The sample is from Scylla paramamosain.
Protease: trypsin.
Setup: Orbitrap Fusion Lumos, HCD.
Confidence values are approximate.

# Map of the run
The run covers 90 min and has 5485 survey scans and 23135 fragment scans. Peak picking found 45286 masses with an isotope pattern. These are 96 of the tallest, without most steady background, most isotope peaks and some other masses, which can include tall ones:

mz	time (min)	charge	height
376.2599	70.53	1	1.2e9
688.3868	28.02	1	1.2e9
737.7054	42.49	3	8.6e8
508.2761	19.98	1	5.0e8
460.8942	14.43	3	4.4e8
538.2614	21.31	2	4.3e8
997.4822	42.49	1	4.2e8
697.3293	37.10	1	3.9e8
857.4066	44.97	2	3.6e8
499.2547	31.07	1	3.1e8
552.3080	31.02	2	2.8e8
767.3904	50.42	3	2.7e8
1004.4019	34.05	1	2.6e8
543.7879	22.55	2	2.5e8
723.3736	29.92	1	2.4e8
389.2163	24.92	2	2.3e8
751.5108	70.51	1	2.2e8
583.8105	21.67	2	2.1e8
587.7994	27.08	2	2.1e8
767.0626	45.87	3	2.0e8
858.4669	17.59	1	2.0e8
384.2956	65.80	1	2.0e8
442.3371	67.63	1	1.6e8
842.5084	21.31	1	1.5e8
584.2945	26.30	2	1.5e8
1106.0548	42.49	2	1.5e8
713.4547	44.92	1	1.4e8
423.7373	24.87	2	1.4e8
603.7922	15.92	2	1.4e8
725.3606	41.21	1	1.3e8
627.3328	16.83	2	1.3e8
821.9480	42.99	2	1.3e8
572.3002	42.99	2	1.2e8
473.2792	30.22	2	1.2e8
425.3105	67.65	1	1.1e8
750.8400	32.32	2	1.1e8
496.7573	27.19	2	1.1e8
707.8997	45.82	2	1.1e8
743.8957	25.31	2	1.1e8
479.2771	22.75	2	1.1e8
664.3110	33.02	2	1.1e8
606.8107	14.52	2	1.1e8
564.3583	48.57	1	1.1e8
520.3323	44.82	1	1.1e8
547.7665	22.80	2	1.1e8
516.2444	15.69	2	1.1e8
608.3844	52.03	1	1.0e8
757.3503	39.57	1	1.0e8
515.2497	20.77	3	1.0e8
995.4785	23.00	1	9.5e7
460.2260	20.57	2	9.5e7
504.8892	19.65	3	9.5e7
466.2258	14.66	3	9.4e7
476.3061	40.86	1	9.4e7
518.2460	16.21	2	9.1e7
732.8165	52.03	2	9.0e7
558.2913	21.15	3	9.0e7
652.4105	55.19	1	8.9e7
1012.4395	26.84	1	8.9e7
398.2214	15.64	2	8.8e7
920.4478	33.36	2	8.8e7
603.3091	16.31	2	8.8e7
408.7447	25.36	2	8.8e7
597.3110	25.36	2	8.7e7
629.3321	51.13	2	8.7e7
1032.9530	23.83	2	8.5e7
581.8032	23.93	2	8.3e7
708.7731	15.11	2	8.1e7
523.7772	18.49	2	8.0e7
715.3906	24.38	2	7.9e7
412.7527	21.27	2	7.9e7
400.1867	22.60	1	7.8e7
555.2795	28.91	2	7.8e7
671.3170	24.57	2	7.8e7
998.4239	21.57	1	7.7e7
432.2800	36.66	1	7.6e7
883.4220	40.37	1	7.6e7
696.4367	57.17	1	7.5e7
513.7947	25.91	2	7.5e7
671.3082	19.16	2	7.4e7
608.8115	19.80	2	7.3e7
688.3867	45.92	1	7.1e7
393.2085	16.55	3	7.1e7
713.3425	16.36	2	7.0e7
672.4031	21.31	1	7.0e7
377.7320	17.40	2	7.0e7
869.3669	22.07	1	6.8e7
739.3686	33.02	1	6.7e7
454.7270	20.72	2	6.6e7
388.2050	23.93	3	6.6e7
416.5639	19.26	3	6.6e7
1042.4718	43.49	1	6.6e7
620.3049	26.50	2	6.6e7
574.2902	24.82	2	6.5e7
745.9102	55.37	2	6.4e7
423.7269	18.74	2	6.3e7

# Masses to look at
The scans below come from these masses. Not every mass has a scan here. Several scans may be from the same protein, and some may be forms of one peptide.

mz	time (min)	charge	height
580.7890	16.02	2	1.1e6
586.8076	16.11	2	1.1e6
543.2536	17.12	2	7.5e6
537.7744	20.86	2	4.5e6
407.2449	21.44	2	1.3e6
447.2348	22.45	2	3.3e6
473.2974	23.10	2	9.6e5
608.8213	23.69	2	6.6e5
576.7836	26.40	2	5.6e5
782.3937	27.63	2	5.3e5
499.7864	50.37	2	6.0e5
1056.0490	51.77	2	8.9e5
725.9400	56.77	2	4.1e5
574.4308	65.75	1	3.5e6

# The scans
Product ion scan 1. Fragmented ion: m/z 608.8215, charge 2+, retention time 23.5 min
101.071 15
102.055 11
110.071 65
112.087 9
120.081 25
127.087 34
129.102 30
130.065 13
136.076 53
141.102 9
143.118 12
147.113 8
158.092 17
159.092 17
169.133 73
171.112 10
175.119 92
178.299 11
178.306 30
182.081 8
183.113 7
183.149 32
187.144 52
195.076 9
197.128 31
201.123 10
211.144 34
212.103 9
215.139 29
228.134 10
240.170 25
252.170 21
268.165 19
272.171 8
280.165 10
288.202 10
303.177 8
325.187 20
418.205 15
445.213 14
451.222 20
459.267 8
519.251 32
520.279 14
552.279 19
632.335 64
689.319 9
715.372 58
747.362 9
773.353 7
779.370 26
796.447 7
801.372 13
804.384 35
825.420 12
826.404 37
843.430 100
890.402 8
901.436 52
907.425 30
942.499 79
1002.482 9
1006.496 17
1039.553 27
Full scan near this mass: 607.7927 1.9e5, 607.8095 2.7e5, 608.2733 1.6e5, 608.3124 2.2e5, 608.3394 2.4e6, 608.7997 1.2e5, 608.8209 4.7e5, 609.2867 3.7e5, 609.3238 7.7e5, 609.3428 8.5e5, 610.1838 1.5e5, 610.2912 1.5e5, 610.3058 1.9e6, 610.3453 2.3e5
Assignment: LPVQM[Oxidation]LTQDR [near certain, 99%]
Marked peaks:
m/z 175.119: y1
m/z 418.205: y3
m/z 519.251: y4
m/z 632.335: y5
m/z 779.370: y6
m/z 907.425: y7
m/z 1006.496: y8
m/z 552.279: y9^2
m/z 211.144: b2
m/z 158.092: y1-NH3
m/z 715.372: y6-CH4SO
m/z 843.430: y7-CH4SO
m/z 890.402: y7-NH3
m/z 445.213: y7-H2O^2
m/z 942.499: y8-CH4SO
m/z 1039.553: y9-CH4SO
m/z 520.279: y9-CH4SO^2
m/z 183.149: a2
m/z 325.187: internal-PVQ
m/z 101.071: immonium Q
m/z 112.087: immonium R-NH3

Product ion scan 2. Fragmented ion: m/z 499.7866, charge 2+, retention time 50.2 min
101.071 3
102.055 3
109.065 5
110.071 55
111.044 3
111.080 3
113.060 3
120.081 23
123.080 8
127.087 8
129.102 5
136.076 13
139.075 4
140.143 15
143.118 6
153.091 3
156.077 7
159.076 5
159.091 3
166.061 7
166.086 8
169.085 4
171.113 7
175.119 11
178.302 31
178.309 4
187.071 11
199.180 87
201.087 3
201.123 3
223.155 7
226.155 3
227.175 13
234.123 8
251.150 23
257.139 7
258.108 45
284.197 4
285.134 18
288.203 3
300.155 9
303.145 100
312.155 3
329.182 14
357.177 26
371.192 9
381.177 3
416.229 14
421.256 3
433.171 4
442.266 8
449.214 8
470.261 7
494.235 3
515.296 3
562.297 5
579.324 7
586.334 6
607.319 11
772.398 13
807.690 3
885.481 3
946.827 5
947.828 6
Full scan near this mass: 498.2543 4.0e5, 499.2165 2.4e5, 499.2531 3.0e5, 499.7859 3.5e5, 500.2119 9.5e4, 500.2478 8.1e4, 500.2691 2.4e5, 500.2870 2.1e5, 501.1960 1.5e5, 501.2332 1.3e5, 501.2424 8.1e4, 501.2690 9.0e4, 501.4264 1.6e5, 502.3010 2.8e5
Assignment: LLGEAVIHF [near certain, 99%]
Marked peaks:
m/z 166.086: y1
m/z 303.145: y2
m/z 416.229: y3
m/z 515.296: y4
m/z 586.334: y5
m/z 772.398: y7
m/z 885.481: y8
m/z 227.175: b2
m/z 284.197: b3
m/z 285.134: y2-H2O
m/z 199.180: a2
m/z 143.118: internal-LG-CO
m/z 159.076: internal-GE-CO
m/z 171.113: internal-LG
m/z 187.071: internal-GE
m/z 201.087: internal-EA
m/z 223.155: internal-IH-CO
m/z 251.150: internal-IH
m/z 258.108: internal-GEA
m/z 300.155: internal-LGE
m/z 357.177: internal-GEAV
m/z 371.192: internal-LGEA
m/z 421.256: internal-AVIH
m/z 102.055: immonium E
m/z 110.071: immonium H
m/z 120.081: immonium F

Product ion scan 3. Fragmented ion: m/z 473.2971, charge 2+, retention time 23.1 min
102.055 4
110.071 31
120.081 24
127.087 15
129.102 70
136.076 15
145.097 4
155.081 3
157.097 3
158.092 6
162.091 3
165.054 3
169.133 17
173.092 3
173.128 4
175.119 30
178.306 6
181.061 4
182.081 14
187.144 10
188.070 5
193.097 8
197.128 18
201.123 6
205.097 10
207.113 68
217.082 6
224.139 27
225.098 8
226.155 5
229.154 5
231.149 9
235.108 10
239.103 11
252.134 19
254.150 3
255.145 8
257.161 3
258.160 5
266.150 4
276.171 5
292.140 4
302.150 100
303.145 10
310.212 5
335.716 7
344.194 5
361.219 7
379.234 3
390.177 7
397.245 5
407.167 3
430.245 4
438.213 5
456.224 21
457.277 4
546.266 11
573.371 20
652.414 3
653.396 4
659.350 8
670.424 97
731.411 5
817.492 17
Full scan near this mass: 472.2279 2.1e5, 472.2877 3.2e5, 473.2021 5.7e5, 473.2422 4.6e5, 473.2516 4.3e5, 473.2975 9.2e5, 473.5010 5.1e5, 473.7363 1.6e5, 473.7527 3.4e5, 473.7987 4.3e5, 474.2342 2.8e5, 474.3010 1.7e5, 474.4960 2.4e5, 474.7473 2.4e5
Assignment: KFPVISVR [near certain, 99%]
Marked peaks:
m/z 175.119: y1
m/z 361.219: y3
m/z 573.371: y5
m/z 670.424: y6
m/z 335.716: y6^2
m/z 817.492: y7
m/z 276.171: b2
m/z 158.092: y1-NH3
m/z 257.161: y2-NH3
m/z 344.194: y3-NH3
m/z 457.277: y4-NH3
m/z 652.414: y6-H2O
m/z 653.396: y6-NH3
m/z 258.160: b2-H2O
m/z 310.212: internal-PVI
m/z 397.245: internal-PVIS
m/z 120.081: immonium F

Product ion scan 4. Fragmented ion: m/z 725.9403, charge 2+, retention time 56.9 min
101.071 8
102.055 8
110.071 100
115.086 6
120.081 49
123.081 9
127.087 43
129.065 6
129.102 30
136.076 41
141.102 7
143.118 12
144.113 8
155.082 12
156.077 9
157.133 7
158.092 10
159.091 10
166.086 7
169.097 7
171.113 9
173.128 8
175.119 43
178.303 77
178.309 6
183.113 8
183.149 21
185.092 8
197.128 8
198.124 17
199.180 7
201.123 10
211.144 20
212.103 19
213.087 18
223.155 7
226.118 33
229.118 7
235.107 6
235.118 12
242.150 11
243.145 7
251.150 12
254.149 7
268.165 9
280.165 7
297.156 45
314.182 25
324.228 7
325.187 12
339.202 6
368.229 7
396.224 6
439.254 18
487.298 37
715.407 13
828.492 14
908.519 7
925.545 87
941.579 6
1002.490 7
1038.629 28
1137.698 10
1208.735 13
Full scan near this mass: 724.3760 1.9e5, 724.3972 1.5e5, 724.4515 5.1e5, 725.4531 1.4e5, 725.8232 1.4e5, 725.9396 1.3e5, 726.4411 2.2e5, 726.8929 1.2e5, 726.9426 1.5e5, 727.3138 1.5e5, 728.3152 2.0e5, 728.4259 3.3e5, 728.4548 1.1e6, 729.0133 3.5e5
Assignment: K[Carbamyl]AAVIPLLDLAQR [likely, 75%]; else [Carbamyl]-KAAVIPLLDLAQR [long shot, 10%]
The fragments leave the site open.
Marked peaks for the first candidate:
m/z 175.119: y1
m/z 487.298: y4
m/z 715.407: y6
m/z 828.492: y7
m/z 925.545: y8
m/z 1038.629: y9
m/z 1137.698: y10
m/z 1208.735: y11
m/z 243.145: b2
m/z 314.182: b3
m/z 158.092: y1-NH3
m/z 908.519: y8-NH3
m/z 226.118: b2-NH3
m/z 297.156: b3-NH3
m/z 396.224: b4-NH3
m/z 144.113: a1
m/z 242.150: internal-AAV
m/z 324.228: internal-IPL
m/z 439.254: internal-PLLD
m/z 101.071: immonium Q

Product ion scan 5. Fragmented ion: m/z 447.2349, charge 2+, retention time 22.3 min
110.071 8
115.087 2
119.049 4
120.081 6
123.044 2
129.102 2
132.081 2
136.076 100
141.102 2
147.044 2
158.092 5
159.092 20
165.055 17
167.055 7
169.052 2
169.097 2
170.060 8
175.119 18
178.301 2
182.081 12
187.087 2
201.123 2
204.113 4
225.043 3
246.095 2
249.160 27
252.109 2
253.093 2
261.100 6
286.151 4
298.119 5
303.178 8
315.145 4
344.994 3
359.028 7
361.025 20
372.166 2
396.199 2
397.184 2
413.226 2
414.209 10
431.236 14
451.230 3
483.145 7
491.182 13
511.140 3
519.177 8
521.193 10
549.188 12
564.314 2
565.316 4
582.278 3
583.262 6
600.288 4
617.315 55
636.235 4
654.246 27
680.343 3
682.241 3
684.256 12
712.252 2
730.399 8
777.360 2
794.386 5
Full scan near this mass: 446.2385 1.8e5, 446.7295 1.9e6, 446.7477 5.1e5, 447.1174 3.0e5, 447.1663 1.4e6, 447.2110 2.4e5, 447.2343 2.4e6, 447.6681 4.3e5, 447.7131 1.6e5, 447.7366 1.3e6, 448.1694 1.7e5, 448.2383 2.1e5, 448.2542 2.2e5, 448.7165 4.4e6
Assignment: YIWQGAR [very likely, 95%]
Marked peaks:
m/z 175.119: y1
m/z 303.178: y3
m/z 431.236: y4
m/z 617.315: y5
m/z 730.399: y6
m/z 158.092: y1-NH3
m/z 286.151: y3-NH3
m/z 413.226: y4-H2O
m/z 414.209: y4-NH3
m/z 600.288: y5-NH3
m/z 249.160: a2
m/z 315.145: internal-WQ
m/z 372.166: internal-WQG
m/z 136.076: immonium Y
m/z 159.092: immonium W

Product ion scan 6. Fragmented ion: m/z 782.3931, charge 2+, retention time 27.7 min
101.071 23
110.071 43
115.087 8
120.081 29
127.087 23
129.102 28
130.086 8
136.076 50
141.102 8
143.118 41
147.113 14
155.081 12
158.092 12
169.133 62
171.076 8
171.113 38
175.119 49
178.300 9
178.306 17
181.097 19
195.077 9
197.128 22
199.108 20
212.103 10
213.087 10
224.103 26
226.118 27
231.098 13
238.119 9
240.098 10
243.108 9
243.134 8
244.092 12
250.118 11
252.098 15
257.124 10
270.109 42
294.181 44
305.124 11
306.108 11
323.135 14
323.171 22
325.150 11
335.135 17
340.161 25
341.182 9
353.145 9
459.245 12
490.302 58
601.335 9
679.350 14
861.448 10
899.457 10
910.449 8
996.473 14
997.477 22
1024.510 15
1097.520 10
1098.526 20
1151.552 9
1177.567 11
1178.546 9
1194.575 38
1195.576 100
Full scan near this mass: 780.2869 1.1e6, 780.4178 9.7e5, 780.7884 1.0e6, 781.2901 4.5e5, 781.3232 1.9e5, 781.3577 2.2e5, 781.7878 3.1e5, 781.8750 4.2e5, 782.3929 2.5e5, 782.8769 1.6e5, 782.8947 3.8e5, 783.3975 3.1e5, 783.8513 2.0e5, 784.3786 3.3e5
Assignment: AVNGPTYDQQPVFK [very likely, 90%]
Marked peaks:
m/z 147.113: y1
m/z 294.181: y2
m/z 490.302: y4
m/z 861.448: y7
m/z 1024.510: y8
m/z 171.113: b2
m/z 129.102: y1-H2O
m/z 130.086: y1-NH3
m/z 601.335: y5-NH3
m/z 325.150: b4-NH3
m/z 143.118: a2
m/z 101.071: immonium Q
m/z 120.081: immonium F
m/z 136.076: immonium Y

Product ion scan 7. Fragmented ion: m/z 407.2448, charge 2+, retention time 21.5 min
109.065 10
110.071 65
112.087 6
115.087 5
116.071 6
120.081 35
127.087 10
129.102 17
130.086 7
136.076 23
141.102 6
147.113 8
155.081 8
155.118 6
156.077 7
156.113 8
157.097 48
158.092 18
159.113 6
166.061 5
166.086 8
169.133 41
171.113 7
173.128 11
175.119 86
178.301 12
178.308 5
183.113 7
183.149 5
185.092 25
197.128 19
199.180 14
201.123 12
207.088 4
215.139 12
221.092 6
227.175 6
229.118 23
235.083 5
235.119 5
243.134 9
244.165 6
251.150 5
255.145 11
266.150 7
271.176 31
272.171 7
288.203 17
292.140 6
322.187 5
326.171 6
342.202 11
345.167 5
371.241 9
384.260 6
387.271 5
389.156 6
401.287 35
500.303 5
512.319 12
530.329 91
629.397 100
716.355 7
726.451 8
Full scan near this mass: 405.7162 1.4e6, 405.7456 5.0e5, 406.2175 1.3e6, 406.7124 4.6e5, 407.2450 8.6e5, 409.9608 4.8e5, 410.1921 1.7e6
Assignment: SPVEIIR [near certain, 99%]
Marked peaks:
m/z 175.119: y1
m/z 288.203: y2
m/z 401.287: y3
m/z 530.329: y4
m/z 629.397: y5
m/z 726.451: y6
m/z 185.092: b2
m/z 158.092: y1-NH3
m/z 271.176: y2-NH3
m/z 384.260: y3-NH3
m/z 512.319: y4-H2O
m/z 266.150: b3-H2O
m/z 157.097: a2
m/z 169.133: internal-PV-CO
m/z 197.128: internal-PV
m/z 199.180: internal-II-CO
m/z 201.123: internal-VE-CO
m/z 215.139: internal-EI-CO
m/z 227.175: internal-II
m/z 229.118: internal-VE
m/z 243.134: internal-EI
m/z 326.171: internal-PVE
m/z 342.202: internal-VEI
m/z 112.087: immonium R-NH3

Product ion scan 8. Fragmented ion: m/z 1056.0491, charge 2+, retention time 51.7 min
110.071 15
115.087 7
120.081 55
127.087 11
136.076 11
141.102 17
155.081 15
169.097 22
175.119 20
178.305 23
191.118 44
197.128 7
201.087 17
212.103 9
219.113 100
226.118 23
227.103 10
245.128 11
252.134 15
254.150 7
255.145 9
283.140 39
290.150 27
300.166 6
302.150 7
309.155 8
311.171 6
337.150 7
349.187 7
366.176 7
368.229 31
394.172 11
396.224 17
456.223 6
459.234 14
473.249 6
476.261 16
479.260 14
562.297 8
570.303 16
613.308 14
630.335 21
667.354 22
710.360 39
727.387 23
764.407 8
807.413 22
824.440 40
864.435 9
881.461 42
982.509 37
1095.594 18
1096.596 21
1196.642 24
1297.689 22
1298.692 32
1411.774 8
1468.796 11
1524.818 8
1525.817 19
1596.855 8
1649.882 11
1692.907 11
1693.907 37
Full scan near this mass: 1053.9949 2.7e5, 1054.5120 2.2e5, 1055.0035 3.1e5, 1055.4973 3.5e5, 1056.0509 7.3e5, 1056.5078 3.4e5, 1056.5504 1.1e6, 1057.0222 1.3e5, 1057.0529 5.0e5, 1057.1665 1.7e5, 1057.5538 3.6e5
Assignment: FAAEPAGGLTTLTGPPPGPGFR [near certain, 99%]
Marked peaks:
m/z 175.119: y1
m/z 476.261: y4
m/z 630.335: y6
m/z 727.387: y7
m/z 824.440: y8
m/z 881.461: y9
m/z 982.509: y10
m/z 1095.594: y11
m/z 1196.642: y12
m/z 1297.689: y13
m/z 1524.818: y16
m/z 1692.907: y18
m/z 219.113: b2
m/z 290.150: b3
m/z 459.234: y4-NH3
m/z 613.308: y6-NH3
m/z 710.360: y7-NH3
m/z 807.413: y8-NH3
m/z 864.435: y9-NH3
m/z 191.118: a2
m/z 127.087: internal-GP-CO
m/z 141.102: internal-PA-CO
m/z 155.081: internal-GP
m/z 169.097: internal-PA
m/z 201.087: internal-AE
m/z 212.103: internal-GPG
m/z 226.118: internal-PAG
m/z 227.103: internal-EP
m/z 252.134: internal-GPP
m/z 283.140: internal-PAGG
m/z 302.150: internal-PGF
m/z 309.155: internal-PGPG
m/z 349.187: internal-GPPP
m/z 396.224: internal-PAGGL
m/z 456.223: internal-PGPGF
m/z 120.081: immonium F
m/z 1096.596: y11 iso1
m/z 1298.692: y13 iso1

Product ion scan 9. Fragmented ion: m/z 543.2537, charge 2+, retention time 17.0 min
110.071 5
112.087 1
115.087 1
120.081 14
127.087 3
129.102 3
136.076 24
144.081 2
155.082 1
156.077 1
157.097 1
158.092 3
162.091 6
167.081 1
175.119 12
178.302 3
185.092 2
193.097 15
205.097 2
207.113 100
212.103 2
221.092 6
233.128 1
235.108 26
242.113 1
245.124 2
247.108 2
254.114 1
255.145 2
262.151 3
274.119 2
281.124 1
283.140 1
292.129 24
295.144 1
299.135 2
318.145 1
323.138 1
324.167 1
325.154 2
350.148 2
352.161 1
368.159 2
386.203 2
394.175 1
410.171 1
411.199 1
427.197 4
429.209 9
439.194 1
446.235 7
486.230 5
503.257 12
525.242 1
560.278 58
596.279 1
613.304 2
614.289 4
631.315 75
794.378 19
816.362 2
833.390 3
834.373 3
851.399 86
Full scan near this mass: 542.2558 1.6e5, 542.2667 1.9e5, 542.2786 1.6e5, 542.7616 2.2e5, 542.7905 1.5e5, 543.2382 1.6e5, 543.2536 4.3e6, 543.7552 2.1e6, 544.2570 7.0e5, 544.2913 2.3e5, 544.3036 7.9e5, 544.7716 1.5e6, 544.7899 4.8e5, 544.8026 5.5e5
Assignment: SFGYAGGPSSR [near certain, 99%]
Marked peaks:
m/z 175.119: y1
m/z 262.151: y2
m/z 446.235: y4
m/z 503.257: y5
m/z 560.278: y6
m/z 631.315: y7
m/z 794.378: y8
m/z 851.399: y9
m/z 235.108: b2
m/z 292.129: b3
m/z 158.092: y1-NH3
m/z 245.124: y2-NH3
m/z 429.209: y4-NH3
m/z 486.230: y5-NH3
m/z 613.304: y7-H2O
m/z 614.289: y7-NH3
m/z 833.390: y9-H2O
m/z 834.373: y9-NH3
m/z 274.119: b3-H2O
m/z 207.113: a2
m/z 127.087: internal-GP-CO
m/z 155.082: internal-GP
m/z 157.097: internal-PS-CO
m/z 167.081: internal-PS-H2O
m/z 185.092: internal-PS
m/z 193.097: internal-GY-CO
m/z 205.097: internal-FG
m/z 212.103: internal-GGP
m/z 221.092: internal-GY
m/z 242.113: internal-GPS
m/z 283.140: internal-AGGP
m/z 299.135: internal-GGPS
m/z 368.159: internal-FGY
m/z 439.194: internal-FGYA
m/z 112.087: immonium R-NH3
m/z 120.081: immonium F
m/z 136.076: immonium Y

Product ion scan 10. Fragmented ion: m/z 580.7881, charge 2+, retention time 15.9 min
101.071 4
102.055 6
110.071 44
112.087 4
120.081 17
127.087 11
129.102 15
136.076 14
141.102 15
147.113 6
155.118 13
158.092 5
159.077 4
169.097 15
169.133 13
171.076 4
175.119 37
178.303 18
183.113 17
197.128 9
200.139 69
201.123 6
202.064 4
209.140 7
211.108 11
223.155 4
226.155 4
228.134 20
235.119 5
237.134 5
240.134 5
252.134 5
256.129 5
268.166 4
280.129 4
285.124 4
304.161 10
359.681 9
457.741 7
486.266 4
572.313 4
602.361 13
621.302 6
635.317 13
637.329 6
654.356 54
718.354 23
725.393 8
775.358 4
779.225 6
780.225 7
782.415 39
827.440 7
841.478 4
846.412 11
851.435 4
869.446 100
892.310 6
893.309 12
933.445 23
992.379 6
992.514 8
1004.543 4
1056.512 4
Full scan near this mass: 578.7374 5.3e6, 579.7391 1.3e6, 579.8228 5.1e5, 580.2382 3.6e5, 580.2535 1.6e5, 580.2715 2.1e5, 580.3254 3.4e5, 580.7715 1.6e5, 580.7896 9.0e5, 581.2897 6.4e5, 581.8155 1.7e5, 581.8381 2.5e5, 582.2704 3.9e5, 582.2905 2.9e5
Assignment: NLSGAPAM[Oxidation]VER [near certain, 99%]
Marked peaks:
m/z 175.119: y1
m/z 304.161: y2
m/z 621.302: y5
m/z 718.354: y6
m/z 359.681: y6^2
m/z 846.412: y8
m/z 933.445: y9
m/z 228.134: b2
m/z 158.092: y1-NH3
m/z 486.266: y4-CH4SO
m/z 654.356: y6-CH4SO
m/z 725.393: y7-CH4SO
m/z 782.415: y8-CH4SO
m/z 869.446: y9-CH4SO
m/z 211.108: b2-NH3
m/z 200.139: a2
m/z 240.134: internal-APA
m/z 102.055: immonium E
m/z 112.087: immonium R-NH3

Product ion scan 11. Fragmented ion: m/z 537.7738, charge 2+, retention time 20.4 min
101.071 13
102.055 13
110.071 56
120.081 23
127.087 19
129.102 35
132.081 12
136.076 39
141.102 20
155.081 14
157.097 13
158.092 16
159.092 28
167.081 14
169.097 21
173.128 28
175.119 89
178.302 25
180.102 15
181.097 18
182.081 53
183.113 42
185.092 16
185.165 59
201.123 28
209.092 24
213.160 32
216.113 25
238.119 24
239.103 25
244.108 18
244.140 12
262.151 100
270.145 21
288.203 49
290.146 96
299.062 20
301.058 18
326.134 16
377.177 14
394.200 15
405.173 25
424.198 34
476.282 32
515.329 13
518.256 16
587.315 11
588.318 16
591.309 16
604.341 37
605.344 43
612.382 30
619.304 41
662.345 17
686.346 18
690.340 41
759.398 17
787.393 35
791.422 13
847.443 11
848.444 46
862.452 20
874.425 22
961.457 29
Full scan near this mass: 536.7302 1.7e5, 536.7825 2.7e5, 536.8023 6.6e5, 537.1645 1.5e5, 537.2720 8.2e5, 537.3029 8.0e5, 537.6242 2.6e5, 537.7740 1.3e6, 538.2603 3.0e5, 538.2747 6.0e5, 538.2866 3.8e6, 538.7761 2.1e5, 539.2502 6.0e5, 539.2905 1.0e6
Assignment: unassigned

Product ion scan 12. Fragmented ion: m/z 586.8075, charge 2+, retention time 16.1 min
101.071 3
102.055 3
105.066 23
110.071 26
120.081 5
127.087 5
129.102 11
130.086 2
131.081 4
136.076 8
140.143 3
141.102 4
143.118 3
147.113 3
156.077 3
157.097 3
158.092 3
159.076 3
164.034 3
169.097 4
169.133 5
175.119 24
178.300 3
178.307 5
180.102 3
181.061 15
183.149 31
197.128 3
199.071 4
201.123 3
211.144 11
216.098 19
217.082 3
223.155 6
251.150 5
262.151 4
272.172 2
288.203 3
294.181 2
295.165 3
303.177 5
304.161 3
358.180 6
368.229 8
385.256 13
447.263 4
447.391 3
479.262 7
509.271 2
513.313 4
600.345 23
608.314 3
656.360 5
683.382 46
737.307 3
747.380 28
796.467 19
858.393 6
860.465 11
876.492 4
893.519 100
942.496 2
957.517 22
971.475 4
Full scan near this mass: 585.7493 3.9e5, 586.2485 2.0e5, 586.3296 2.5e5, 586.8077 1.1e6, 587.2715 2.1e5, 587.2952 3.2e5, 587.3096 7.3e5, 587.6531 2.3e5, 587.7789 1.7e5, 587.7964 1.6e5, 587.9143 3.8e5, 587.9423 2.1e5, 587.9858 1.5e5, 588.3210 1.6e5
Assignment: SQPIM[Oxidation]SQPLR [near certain, 99%]
Marked peaks:
m/z 175.119: y1
m/z 288.203: y2
m/z 385.256: y3
m/z 513.313: y4
m/z 600.345: y5
m/z 747.380: y6
m/z 860.465: y7
m/z 957.517: y8
m/z 479.262: y8^2
m/z 216.098: b2
m/z 158.092: y1-NH3
m/z 368.229: y3-NH3
m/z 683.382: y6-CH4SO
m/z 796.467: y7-CH4SO
m/z 893.519: y8-CH4SO
m/z 447.263: y8-CH4SO^2
m/z 199.071: b2-NH3
m/z 509.271: b5-CH4SO
m/z 358.180: internal-PIM[Oxidation]
m/z 101.071: immonium Q

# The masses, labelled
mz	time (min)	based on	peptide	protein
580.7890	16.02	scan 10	NLSGAPAM[Oxidation]VER	Phospholipase B-like (A0AAW0TJR1)
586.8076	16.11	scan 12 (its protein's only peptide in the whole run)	SQPIM[Oxidation]SQPLR	Uncharacterized protein (A0AAW0UAZ8) (rests on one peptide)
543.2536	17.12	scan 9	SFGYAGGPSSR	Cuticle protein 6 (A0AAW0V197)
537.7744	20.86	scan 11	unknown	-
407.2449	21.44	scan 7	SPVEIIR	CLIP domain-containing serine protease (A0AAW0TEJ6)
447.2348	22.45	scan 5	YIWQGAR	C-type lectin domain-containing protein (A0AAW0TXA8)
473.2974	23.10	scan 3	KFPVISVR	Phospholipase B-like (A0AAW0TJR1)
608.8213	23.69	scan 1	LPVQM[Oxidation]LTQDR	N-acetylneuraminate lyase (A0AAW0SPJ7)
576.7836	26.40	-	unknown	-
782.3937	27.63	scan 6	AVNGPTYDQQPVFK	Phospholipase B-like (A0AAW0TJR1)
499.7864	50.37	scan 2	LLGEAVIHF	Uncharacterized protein (A0AAW0U9I5)
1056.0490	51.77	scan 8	FAAEPAGGLTTLTGPPPGPGFR	Uncharacterized protein (A0AAW0SVY5)
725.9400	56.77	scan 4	K[Carbamyl]AAVIPLLDLAQR (site uncertain)	Uncharacterized protein (A0AAW0SVY5)
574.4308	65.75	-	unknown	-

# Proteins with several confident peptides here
- Scans 3, 6 and 10: 3 peptides of Phospholipase B-like (O3P69_020097, A0AAW0TJR1). These scans cover residues 401-411, 512-525 and 545-552 of its 555 residues.
- Scans 4 and 8: 2 peptides of Uncharacterized protein (O3P69_019454, A0AAW0SVY5). These scans cover residues 70-82 and 218-239 of its 244 residues.